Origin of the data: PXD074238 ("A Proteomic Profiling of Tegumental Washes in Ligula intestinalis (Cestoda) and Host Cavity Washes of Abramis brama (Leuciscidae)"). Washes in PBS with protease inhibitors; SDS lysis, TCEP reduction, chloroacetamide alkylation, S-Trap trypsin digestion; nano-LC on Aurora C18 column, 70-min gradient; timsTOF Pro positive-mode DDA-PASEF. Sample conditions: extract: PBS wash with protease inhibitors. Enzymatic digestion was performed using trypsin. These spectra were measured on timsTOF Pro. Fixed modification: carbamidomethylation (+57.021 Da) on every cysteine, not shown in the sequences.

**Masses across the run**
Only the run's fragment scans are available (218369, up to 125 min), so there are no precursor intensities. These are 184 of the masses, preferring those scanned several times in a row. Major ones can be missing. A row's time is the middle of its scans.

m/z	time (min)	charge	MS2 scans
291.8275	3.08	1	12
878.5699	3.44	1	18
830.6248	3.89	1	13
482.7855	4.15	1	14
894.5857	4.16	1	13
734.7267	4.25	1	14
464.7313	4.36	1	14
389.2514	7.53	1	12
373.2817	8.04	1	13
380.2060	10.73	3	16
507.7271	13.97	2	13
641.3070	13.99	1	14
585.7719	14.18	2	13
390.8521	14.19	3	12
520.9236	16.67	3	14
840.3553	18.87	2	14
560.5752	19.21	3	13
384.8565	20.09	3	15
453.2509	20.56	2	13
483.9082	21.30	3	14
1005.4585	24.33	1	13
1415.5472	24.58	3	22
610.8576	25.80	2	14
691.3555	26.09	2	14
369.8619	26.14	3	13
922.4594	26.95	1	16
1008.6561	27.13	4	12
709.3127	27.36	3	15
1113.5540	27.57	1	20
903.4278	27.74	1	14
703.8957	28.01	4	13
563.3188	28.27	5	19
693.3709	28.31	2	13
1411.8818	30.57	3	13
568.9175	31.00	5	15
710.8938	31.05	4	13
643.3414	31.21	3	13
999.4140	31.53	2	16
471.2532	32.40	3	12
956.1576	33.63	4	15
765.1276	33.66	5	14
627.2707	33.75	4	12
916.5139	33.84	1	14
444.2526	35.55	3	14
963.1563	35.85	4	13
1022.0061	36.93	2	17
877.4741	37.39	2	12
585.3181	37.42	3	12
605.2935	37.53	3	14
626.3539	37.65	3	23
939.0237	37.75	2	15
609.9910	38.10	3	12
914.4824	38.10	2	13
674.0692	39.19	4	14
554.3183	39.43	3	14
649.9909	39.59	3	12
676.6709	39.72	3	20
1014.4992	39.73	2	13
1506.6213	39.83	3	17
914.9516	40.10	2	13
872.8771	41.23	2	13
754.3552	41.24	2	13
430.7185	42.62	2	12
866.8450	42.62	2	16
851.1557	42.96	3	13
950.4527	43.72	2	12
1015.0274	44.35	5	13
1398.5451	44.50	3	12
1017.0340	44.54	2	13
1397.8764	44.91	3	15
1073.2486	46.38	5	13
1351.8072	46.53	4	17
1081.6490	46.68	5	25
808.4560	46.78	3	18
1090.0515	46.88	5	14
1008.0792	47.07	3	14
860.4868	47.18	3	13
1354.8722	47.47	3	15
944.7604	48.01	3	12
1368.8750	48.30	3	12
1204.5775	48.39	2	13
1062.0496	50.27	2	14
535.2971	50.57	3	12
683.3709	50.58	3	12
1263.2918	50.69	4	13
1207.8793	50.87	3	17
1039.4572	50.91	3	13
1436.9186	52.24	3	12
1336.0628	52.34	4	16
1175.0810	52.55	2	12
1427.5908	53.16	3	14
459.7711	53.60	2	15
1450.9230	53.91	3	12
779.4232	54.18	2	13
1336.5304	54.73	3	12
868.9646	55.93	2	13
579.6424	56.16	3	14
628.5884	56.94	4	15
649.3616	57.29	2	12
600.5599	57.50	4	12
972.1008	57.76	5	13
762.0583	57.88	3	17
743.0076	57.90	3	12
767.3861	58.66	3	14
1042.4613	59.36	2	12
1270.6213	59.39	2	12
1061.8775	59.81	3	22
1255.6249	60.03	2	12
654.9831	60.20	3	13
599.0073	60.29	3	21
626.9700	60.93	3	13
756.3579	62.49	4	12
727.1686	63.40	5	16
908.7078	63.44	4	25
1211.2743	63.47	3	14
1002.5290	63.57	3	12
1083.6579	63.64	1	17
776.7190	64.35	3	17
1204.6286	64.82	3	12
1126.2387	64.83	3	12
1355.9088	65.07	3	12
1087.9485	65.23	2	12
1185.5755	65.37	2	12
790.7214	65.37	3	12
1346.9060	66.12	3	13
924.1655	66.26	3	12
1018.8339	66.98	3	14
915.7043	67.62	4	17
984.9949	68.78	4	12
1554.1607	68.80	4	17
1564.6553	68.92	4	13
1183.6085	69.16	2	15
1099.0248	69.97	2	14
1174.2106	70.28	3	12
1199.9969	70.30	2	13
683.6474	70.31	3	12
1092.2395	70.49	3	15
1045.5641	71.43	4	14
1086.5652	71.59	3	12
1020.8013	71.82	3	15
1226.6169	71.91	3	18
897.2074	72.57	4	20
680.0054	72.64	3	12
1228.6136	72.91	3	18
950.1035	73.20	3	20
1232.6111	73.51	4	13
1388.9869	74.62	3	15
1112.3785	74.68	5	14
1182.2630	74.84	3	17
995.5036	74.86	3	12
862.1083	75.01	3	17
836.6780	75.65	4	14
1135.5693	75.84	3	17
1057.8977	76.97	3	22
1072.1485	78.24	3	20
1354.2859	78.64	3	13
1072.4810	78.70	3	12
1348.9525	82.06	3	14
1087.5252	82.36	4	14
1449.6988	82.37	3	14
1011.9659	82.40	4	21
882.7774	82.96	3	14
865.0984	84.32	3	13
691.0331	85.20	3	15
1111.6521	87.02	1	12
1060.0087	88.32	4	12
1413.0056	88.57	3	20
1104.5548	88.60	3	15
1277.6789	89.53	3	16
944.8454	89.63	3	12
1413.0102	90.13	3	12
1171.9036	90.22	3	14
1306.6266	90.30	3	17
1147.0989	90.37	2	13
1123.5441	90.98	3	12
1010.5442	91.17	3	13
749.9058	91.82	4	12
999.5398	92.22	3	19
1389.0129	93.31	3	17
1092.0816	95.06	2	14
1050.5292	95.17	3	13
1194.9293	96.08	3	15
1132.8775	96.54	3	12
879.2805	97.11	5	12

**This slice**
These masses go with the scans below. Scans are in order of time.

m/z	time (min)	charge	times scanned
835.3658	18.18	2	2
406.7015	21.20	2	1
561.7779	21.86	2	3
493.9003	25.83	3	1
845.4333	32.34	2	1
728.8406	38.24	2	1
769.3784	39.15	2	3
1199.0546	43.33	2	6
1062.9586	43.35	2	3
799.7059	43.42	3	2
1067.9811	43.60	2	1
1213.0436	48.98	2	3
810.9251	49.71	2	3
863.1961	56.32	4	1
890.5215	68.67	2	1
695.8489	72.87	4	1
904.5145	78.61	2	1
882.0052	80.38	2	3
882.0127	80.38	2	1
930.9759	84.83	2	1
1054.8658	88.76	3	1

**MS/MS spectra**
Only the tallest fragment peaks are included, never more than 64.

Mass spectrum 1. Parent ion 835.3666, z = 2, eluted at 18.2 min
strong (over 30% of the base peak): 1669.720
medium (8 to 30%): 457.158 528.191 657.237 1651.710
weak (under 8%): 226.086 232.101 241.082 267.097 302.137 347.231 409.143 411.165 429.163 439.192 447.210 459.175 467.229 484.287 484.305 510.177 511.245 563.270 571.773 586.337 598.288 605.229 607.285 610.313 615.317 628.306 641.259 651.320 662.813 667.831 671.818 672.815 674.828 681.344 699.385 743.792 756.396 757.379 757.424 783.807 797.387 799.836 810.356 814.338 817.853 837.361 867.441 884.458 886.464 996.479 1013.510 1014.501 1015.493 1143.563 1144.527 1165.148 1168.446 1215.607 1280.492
Matched peaks:
347.23 → y3 +LSK
484.29 → y4 +H
756.40 → y7 +ANS
884.46 → y8 +Q
1013.51 → y9 +E
571.77 → y10++ +E
607.29 → y11++ +A
671.82 → y12++ +E
457.16 → b4
528.19 → b5 +A
657.24 → b6 +E
867.44 → y8-NH3
996.48 → y9-NH3
563.27 → y10-NH3++
598.29 → y11-H2O++
662.81 → y12-H2O++
510.18 → b5-H2O
1168.45 → b11-H2O
429.16 → a4
1669.72 → parent
459.18 → int. EEAE
Shortlist:
1. (pyro)-QSEEAEEQANSHLSK (99%)

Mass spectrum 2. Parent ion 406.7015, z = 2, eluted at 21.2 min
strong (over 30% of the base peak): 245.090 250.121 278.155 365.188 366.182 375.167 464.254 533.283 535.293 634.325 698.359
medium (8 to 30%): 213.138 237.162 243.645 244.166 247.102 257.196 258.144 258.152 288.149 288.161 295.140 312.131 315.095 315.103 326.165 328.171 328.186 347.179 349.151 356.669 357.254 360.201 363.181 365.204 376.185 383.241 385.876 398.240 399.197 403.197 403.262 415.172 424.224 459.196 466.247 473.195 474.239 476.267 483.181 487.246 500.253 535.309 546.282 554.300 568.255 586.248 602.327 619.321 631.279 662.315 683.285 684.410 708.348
Matched peaks:
278.16 → y2 +MK
365.19 → y3 +S
464.25 → y4 +V
535.29 → y5 +A
698.36 → y6 +Y
349.15 → b3 +NYA
347.18 → y3-H2O
250.12 → a2
258.14 → int. AVS
Shortlist:
1. NYAVSMK (75%)
2. other (25%)

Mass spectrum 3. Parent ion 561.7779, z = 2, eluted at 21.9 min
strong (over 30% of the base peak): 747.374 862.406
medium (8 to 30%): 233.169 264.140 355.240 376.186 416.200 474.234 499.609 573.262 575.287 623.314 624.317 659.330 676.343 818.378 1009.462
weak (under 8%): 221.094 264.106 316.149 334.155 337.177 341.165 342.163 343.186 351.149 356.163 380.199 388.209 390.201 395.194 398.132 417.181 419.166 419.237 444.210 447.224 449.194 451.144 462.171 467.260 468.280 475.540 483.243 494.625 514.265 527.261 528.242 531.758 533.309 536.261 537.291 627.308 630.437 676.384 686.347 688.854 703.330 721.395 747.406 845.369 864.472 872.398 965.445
Matched peaks:
474.23 → y4
575.29 → y5 +T
676.34 → y6 +T
747.37 → y7 +A
862.41 → y8 +D
1009.46 → y9 +F
376.19 → b3 +IFD
447.22 → b4 +A
845.37 → y8-NH3
233.17 → a2
Shortlist:
1. IFDATTNNAR (99%)

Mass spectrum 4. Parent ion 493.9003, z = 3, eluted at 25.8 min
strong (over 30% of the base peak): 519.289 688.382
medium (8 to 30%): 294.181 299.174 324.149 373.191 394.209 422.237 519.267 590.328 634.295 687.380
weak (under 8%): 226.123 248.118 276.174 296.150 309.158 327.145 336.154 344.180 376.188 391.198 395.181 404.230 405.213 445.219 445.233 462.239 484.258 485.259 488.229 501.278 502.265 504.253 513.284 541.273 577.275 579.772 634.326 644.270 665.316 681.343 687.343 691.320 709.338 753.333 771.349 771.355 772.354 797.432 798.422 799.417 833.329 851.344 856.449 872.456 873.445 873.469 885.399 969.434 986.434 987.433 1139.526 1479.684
Matched peaks:
462.24 → y3 +TWR
519.27 → y4 +G
634.30 → y5 +D
771.36 → y6 +H
885.40 → y7 +N
986.43 → y8 +T
324.15 → b2 +HW
395.18 → b3 +A
709.34 → b6 +VTN
445.22 → y3-NH3
753.33 → y6-H2O
969.43 → y8-NH3
1139.53 → y10-NH3
691.32 → b6-H2O
296.15 → a2
681.34 → a6
488.23 → parent-NH3+++
1479.68 → parent
Shortlist:
1. HWAVTNHDGTWR (99%)
Probably co-isolated: IGQPAPQFK [z=2] - y2 294.18, b3 299.17, y3 422.24, y4 519.29, y5 590.33, y6 687.38, y8 872.46

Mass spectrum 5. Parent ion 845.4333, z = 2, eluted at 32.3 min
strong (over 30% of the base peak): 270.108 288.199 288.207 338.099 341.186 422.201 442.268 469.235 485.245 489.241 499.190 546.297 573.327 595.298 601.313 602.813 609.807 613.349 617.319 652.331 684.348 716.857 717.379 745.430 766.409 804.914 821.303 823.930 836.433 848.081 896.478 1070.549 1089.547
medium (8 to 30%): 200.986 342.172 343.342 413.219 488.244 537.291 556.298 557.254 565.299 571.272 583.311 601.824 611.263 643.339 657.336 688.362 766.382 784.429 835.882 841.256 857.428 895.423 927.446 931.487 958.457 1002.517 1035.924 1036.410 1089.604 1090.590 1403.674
Matched peaks:
288.20 → y2 +LR
546.30 → y4 +EE
617.32 → y5 +A
745.43 → y6 +K
931.49 → y8 +AD
1002.52 → y9 +A
1089.55 → y10 +S
601.82 → y11++ +I
716.86 → y13++ +TE
766.41 → y14++ +V
488.24 → b5
601.31 → b6 +I
688.36 → b7 +S
657.34 → y12-H2O++
341.19 → b4-H2O
583.31 → b6-H2O
927.45 → b10-H2O
573.33 → a6
836.43 → parent-H2O++
Shortlist:
1. GTVTEISAADKAEELR (99%)

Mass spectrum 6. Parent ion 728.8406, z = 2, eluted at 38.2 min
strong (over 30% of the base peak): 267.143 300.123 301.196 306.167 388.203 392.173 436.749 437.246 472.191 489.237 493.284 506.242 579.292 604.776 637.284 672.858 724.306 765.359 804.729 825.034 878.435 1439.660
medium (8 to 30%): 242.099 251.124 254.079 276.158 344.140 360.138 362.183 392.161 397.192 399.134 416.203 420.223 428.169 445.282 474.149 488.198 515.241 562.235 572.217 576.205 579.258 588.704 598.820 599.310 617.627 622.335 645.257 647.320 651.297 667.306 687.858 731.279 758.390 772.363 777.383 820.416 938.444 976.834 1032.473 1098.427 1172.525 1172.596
Matched peaks:
506.24 → y4
637.28 → y5 +M
878.44 → y7 +LQ
1172.53 → y9 +MY
416.20 → b3 +K(fo)QM
579.26 → b4 +Y
820.42 → b6 +LQ
267.14 → b2-H2O
562.24 → b4-NH3
388.20 → a3
360.14 → int. MNN
488.20 → int. QMNN
Shortlist:
1. K(fo)QMYLQMNNMK (85%)
2. other (15%)

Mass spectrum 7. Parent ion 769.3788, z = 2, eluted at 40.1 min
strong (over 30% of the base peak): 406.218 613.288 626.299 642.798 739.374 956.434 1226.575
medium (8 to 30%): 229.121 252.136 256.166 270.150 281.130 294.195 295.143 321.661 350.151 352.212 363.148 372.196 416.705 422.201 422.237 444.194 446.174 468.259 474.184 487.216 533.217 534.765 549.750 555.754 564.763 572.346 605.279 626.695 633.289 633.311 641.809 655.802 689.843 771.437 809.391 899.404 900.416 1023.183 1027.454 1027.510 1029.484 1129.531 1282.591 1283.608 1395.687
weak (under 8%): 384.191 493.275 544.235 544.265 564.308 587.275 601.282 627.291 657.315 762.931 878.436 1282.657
Matched peaks:
406.22 → y4
626.30 → y6 +GY
739.37 → y7 +I
899.40 → y8 +C
956.43 → y9 +G
1027.45 → y10 +A
564.76 → y11++ +T
613.29 → y12++ +P
1282.59 → y13 +G
641.81 → y13++
1395.69 → y14 +L
256.17 → b3 +AAL
555.75 → y11-H2O++
633.29 → y13-NH3++
493.28 → b6-H2O
564.31 → b7-H2O
Shortlist:
1. AALGPTAGCIGYGMAK (99%)

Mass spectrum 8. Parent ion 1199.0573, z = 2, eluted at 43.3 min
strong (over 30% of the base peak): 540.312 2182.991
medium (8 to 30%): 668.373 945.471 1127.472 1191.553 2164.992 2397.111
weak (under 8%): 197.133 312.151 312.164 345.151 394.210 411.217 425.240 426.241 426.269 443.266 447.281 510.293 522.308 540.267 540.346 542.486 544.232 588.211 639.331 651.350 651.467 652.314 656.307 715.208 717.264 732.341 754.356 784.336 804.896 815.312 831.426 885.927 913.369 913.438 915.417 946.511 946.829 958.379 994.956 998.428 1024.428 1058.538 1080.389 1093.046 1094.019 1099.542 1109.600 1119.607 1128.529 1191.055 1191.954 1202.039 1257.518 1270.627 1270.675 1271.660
Matched peaks:
443.27 → y4
540.31 → y5 +P
668.37 → y6 +Q
831.43 → y7 +Y
945.47 → y8 +N
1058.54 → y9 +L
1270.63 → y11 +PD
2182.99 → y19
312.15 → b3 +DVP
411.22 → b4 +V
510.29 → b5 +V
639.33 → b6 +E
754.36 → b7 +D
998.43 → b9 +ED
1127.47 → b10 +E
426.24 → y4-NH3
651.35 → y6-NH3
2164.99 → y19-H2O
425.24 → int. PVVE
Shortlist:
1. DVPVVEDEDEPDLNYQPPAQK (99%)

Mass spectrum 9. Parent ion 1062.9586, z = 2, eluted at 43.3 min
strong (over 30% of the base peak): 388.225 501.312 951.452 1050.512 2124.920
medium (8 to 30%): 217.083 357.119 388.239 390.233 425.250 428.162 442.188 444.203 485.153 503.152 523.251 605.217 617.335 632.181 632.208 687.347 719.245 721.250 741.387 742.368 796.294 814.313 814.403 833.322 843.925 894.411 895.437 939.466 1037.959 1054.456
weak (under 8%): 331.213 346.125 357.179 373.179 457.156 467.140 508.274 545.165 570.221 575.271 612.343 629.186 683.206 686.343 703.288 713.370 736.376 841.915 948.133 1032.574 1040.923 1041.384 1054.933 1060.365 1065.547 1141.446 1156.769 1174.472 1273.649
Matched peaks:
331.21 → y3 +GVR
388.23 → y4 +G
501.31 → y5 +I
951.45 → y9
1050.51 → y10 +V
503.15 → b4
632.21 → b5 +E
719.25 → b6 +S
1174.47 → b10
713.37 → y7-H2O
485.15 → b4-H2O
814.31 → b7-H2O
217.08 → a2
346.13 → a3
1054.46 → parent-NH3++
2124.92 → parent
357.18 → int. LNE
Shortlist:
1. EDEEESLNEVGYDDIGGVR (90%)

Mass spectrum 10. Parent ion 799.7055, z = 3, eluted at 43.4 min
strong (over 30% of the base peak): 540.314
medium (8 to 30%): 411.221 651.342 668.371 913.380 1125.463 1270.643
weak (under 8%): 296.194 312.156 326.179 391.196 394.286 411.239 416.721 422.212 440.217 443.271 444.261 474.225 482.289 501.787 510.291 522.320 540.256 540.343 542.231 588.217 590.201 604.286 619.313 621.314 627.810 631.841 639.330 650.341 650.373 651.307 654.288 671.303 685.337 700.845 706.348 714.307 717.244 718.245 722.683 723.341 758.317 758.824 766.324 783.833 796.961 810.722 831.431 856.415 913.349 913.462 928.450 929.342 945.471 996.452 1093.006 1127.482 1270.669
Same neutral mass as scan 8, in a different charge state and at about the same time. Recurring here: that scan's b5, b6, b10, y5, y6, y7, y8 and y11.
Matched peaks:
540.31 → y5
668.37 → y6 +Q
831.43 → y7 +Y
945.47 → y8 +N
1270.64 → y11 +PDL
312.16 → b3 +DVP
411.22 → b4 +V
510.29 → b5 +V
639.33 → b6 +E
1127.48 → b10
651.34 → y6-NH3
326.18 → y6-NH3++
928.45 → y8-NH3
621.31 → b6-H2O
296.19 → int. VPV
391.20 → int. LNY
Shortlist:
1. DVPVVEDEDEPDLNYQPPAQK (90%)

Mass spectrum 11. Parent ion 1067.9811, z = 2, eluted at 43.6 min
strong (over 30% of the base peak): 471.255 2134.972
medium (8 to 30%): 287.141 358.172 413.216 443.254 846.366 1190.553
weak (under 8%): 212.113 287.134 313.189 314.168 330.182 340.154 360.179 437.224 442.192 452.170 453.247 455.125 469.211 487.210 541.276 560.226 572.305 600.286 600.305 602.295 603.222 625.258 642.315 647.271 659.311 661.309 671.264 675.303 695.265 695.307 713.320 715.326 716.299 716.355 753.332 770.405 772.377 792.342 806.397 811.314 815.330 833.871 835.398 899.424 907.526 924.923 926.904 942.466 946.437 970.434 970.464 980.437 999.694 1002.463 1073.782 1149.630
Matched peaks:
413.22 → y3 +HEK
541.28 → y4 +Q
642.32 → y5 +T
899.42 → y7 +QE
970.46 → y8 +A
1190.55 → y10 +GY
924.92 → y16++
287.13 → b3 +SAQ
358.17 → b4 +A
471.26 → b5 +I
600.31 → b6 +E
715.33 → b7 +D
846.37 → b8 +M
1002.46 → b10 +VG
980.44 → y17-NH3++
453.25 → b5-H2O
572.31 → a6
2134.97 → parent
313.19 → int. QAI
Shortlist:
1. SAQAIEDMVGYAQETQHEK (99%)

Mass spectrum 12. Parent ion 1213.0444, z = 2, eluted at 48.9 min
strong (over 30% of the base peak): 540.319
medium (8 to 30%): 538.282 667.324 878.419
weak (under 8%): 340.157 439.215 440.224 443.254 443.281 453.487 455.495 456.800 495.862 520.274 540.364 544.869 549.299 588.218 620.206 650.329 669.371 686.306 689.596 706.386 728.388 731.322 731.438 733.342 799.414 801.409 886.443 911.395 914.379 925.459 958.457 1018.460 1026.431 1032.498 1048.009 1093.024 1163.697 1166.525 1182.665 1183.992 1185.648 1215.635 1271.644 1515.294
Matched peaks:
443.25 → y4
540.32 → y5 +P
439.22 → b4
538.28 → b5 +V
667.32 → b6 +E
911.40 → b8 +DE
1026.43 → b9 +D
520.27 → b5-H2O
Shortlist:
1. (fo)-DVPVVEDEDEPDLNYQPPAQK (35%)
2. other (65%)

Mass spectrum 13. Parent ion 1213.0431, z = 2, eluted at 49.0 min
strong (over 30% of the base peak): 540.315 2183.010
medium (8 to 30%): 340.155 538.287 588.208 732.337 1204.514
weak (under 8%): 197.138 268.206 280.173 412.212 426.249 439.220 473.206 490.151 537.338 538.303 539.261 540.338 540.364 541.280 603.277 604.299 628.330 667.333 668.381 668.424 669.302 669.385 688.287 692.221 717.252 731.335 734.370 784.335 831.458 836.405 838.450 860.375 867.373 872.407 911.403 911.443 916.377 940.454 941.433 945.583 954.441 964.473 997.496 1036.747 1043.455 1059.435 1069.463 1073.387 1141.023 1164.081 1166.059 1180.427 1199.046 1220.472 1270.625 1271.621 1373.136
Matched peaks:
540.32 → y5
668.38 → y6 +Q
1270.63 → y11
2183.01 → y19
340.16 → b3 +(fo)-DVP
439.22 → b4 +V
538.29 → b5 +V
667.33 → b6 +E
911.40 → b8 +DE
603.28 → int. PDLNY
731.34 → int. PDLNYQ
Shortlist:
1. (fo)-DVPVVEDEDEPDLNYQPPAQK (40%)
2. other (60%)

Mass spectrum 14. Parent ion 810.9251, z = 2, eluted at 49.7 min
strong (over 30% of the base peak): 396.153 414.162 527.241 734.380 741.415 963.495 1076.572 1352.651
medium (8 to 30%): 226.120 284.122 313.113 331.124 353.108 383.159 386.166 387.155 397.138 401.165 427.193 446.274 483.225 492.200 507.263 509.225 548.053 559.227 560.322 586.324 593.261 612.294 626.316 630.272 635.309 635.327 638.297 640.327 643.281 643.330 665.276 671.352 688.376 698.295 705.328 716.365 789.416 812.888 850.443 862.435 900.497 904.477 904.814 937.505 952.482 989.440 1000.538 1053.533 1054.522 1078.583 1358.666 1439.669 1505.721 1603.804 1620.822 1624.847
Matched peaks: -
Shortlist: not identified

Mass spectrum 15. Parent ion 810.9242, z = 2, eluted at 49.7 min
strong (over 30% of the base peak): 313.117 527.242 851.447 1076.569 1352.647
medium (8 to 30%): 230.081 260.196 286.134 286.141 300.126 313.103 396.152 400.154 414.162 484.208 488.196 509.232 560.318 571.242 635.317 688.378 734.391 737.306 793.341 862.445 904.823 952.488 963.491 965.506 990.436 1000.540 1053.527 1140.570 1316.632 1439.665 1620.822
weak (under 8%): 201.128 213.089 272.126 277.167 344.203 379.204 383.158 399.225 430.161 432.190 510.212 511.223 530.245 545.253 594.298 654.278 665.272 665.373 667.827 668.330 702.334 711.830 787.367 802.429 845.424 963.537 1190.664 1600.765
Matched peaks: -
Shortlist: none found

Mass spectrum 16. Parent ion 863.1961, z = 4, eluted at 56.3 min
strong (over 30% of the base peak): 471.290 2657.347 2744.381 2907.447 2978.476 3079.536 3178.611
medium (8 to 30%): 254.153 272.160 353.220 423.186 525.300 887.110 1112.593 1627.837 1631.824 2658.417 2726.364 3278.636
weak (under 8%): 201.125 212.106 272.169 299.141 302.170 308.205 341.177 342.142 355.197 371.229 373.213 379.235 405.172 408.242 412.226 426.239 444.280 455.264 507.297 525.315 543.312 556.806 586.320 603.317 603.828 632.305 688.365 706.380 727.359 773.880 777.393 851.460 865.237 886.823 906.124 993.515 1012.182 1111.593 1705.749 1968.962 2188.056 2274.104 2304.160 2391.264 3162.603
Matched peaks:
471.29 → y4
586.32 → y5 +D
1111.59 → y10
2657.35 → y24
2744.38 → y25 +S
2907.45 → y26 +Y
2978.48 → y27 +A
993.52 → y27+++
3079.54 → y28 +T
3178.61 → y29 +V
272.16 → b3 +GIT
371.23 → b4 +V
543.31 → b6 +TA
706.38 → b7 +Y
2726.36 → y25-H2O
1631.82 → y30-NH3++
254.15 → b3-H2O
353.22 → b4-H2O
525.30 → b6-H2O
688.37 → b7-H2O
201.13 → int. TV
302.17 → int. TVT
355.20 → int. KPE
423.19 → int. TAYS
Shortlist:
1. GITVTAYSPLGSPDRPWAKPEDPSLLDDPNIK (90%)

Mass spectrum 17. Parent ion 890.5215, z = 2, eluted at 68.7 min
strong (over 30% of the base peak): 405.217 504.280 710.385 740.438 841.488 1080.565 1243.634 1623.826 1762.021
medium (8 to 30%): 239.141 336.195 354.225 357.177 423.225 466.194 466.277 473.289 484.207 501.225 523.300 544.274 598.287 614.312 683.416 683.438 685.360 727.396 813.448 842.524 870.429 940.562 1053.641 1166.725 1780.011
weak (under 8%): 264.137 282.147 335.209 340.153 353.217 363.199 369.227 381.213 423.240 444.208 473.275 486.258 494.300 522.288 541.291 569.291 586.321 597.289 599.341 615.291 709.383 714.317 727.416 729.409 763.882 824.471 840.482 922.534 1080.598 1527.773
Matched peaks:
683.42 → y6
740.44 → y7 +G
841.49 → y8 +T
940.56 → y9 +V
1053.64 → y10 +L
1166.73 → y11 +L
357.18 → b3 +QLD
444.21 → b4 +S
501.23 → b5 +G
614.31 → b6 +L
727.40 → b7 +L
840.48 → b8 +L
340.15 → b3-NH3
484.21 → b5-NH3
597.29 → b6-NH3
709.38 → b7-H2O
1080.60 → b11-NH3
586.32 → a6
Shortlist:
1. QLDSGLLLVTGPLAINR (99%)

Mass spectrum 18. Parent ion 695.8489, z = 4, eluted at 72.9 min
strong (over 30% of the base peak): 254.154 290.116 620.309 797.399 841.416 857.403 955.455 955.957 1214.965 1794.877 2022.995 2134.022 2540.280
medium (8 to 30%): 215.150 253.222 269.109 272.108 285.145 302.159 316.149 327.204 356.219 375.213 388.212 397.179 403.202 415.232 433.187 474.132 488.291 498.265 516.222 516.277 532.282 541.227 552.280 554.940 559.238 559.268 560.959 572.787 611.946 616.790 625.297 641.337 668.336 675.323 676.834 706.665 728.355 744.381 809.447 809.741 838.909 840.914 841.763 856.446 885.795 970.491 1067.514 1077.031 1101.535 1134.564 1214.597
Matched peaks:
641.34 → y5
728.36 → y6 +S
857.40 → y7 +E
970.49 → y8 +L
1101.54 → y9 +M
797.40 → y13++
840.91 → y14++ +S
560.96 → y14+++
1794.88 → y15 +N
955.46 → y16++ +D
2023.00 → y17 +I
403.20 → b4
516.28 → b5 +L
2134.02 → y18-H2O
1067.51 → y18-H2O++
254.15 → b3-H2O
498.27 → b5-H2O
488.29 → a5
272.11 → int. TGM-H2O
290.12 → int. TGM
356.22 → int. LLE
841.42 → y14++ iso1
955.96 → y16++ iso1
Shortlist:
1. ITGMLLEIDNSELLHMLESHESLR (99%)

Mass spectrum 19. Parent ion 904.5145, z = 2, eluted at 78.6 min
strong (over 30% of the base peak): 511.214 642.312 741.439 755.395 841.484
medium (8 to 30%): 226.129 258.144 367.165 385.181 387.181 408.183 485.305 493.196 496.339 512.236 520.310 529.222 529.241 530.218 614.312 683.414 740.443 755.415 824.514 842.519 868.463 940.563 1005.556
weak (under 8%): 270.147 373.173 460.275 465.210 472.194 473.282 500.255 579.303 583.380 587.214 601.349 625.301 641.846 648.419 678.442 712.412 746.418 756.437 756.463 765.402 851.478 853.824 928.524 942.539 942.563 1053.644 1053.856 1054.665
Compared with scan 17, this peptide measures about 27.99 Da heavier. Shared peaks include that scan's y6, y7, y8, y9 and y10. Moved by the same mass: scan 17's b4 to 472.19, b5 to 529.22, b6 to 642.31, b7 to 755.40, b8 to 868.46.
Matched peaks:
473.28 → y4
683.41 → y6 +PL
740.44 → y7 +G
841.48 → y8 +T
940.56 → y9 +V
1053.64 → y10 +L
270.15 → b2 +(fo)-QL
472.19 → b4 +DS
529.22 → b5 +G
642.31 → b6 +L
755.40 → b7 +L
868.46 → b8 +L
367.17 → b3-H2O
511.21 → b5-H2O
614.31 → a6
258.14 → int. SGL
373.17 → int. LDSG
Shortlist:
1. (fo)-QLDSGLLLVTGPLAINR (90%)

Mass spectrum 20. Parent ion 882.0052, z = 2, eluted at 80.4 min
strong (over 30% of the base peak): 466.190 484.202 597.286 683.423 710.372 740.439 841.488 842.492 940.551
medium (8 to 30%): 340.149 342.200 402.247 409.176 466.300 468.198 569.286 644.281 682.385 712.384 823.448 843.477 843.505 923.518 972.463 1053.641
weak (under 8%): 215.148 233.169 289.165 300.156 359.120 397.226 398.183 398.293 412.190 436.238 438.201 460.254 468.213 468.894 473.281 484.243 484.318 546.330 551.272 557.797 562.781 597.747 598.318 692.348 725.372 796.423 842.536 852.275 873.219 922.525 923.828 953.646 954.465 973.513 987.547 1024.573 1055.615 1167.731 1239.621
Against scan 17, the neutral mass is about 17.03 Da lighter. The peaks in common include that scan's y6, y7, y8, y9 and y10. Moved by the same mass: that scan's b3 to 340.15, b5 to 484.20, b6 to 597.29, b7 to 710.37, b8 to 823.45.
Matched peaks:
289.17 → y2 +NR
402.25 → y3 +I
473.28 → y4 +A
683.42 → y6 +PL
740.44 → y7 +G
841.49 → y8 +T
940.55 → y9 +V
1053.64 → y10 +L
340.15 → b3 +(pyro)-QLD
484.20 → b5 +SG
597.29 → b6 +L
710.37 → b7 +L
823.45 → b8 +L
922.53 → b9 +V
923.52 → y9-NH3
409.18 → b4-H2O
466.19 → b5-H2O
692.35 → b7-H2O
Shortlist:
1. (pyro)-QLDSGLLLVTGPLAINR (99%)

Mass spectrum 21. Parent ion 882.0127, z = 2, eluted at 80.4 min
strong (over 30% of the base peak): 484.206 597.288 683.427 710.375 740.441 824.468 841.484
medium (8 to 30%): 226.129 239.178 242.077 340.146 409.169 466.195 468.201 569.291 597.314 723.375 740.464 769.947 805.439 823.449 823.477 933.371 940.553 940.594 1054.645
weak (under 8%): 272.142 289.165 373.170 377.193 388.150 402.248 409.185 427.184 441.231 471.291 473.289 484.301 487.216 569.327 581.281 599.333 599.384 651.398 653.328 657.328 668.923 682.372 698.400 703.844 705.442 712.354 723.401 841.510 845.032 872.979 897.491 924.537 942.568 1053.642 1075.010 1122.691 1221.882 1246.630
Same precursor as scan 20 and at about the same time. The peaks in common include scan 20's y2, y3, y4, y6, y7, y8, y9 and y10.
Matched peaks:
289.17 → y2 +NR
402.25 → y3 +I
473.29 → y4 +A
683.43 → y6 +PL
740.44 → y7 +G
841.48 → y8 +T
940.55 → y9 +V
1053.64 → y10 +L
668.92 → y13++ +GLL
769.95 → y15++ +DS
340.15 → b3 +(pyro)-QLD
427.18 → b4 +S
484.21 → b5 +G
597.29 → b6 +L
710.38 → b7 +L
823.45 → b8 +L
723.40 → y7-NH3
823.48 → y8-H2O
824.47 → y8-NH3
409.17 → b4-H2O
466.20 → b5-H2O
805.44 → b8-H2O
569.29 → a6
373.17 → int. LDSG
1054.65 → y10 iso1
Shortlist:
1. (pyro)-QLDSGLLLVTGPLAINR (99%)

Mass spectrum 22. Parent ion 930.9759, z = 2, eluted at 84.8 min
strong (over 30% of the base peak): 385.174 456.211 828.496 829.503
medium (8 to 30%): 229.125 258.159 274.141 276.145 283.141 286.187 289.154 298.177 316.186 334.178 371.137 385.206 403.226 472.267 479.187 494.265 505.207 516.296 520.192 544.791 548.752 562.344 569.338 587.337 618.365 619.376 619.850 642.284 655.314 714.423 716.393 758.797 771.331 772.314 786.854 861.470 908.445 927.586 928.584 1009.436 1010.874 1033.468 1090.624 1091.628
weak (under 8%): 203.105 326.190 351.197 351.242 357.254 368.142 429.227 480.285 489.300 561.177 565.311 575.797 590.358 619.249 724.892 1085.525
Matched peaks:
618.37 → y6
828.50 → y8 +PL
1090.62 → y10 +YV
385.17 → b3 +(fo)-DIQ
456.21 → b4 +A
642.28 → b5 +W
771.33 → b6 +E
1033.47 → b8 +YV
714.42 → y7-NH3
368.14 → b3-NH3
Shortlist:
1. (fo)-DIQAWEYVPLGPFLGK (40%)
2. other (60%)

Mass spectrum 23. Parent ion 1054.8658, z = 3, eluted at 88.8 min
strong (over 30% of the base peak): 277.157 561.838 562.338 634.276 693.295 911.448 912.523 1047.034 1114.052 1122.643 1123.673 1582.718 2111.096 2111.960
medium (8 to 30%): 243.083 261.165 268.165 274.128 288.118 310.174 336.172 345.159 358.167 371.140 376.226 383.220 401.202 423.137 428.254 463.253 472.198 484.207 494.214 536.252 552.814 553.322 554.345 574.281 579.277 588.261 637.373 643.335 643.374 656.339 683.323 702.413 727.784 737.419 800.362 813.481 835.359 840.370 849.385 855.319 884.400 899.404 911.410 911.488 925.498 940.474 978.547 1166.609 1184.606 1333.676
Matched peaks:
310.17 → y2 +YK
428.25 → y7++
912.52 → y8 +G
1122.64 → y10 +PI
561.84 → y10++
277.16 → b2 +YI
376.23 → b3 +V
536.25 → b4 +C
683.32 → b5 +F
737.42 → y6-NH3
553.32 → y10-NH3++
268.17 → int. PIG
345.16 → int. CLA
423.14 → int. CFD
562.34 → y10++ iso1
Shortlist:
1. YIVCFDPLDGSSNIDCLAPIGTIFAIYK (90%)

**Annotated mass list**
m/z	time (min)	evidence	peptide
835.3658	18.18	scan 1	(pyro)-QSEEAEEQANSHLSK
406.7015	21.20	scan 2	NYAVSMK (uncertain)
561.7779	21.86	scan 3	IFDATTNNAR
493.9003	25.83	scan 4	HWAVTNHDGTWR
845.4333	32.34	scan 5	GTVTEISAADKAEELR
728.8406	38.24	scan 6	K(fo)QMYLQMNNMK
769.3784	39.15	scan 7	AALGPTAGCIGYGMAK
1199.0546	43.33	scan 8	DVPVVEDEDEPDLNYQPPAQK
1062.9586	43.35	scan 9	EDEEESLNEVGYDDIGGVR
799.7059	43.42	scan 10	DVPVVEDEDEPDLNYQPPAQK
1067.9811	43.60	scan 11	SAQAIEDMVGYAQETQHEK
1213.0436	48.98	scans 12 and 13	(fo)-DVPVVEDEDEPDLNYQPPAQK (only a guess)
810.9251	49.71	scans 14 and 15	unknown
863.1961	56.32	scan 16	GITVTAYSPLGSPDRPWAKPEDPSLLDDPNIK
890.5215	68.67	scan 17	QLDSGLLLVTGPLAINR
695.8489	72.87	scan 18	ITGMLLEIDNSELLHMLESHESLR
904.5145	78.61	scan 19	(fo)-QLDSGLLLVTGPLAINR
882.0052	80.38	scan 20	(pyro)-QLDSGLLLVTGPLAINR
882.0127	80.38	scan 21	(pyro)-QLDSGLLLVTGPLAINR
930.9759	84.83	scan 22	(fo)-DIQAWEYVPLGPFLGK (only a guess)
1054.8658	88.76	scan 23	YIVCFDPLDGSSNIDCLAPIGTIFAIYK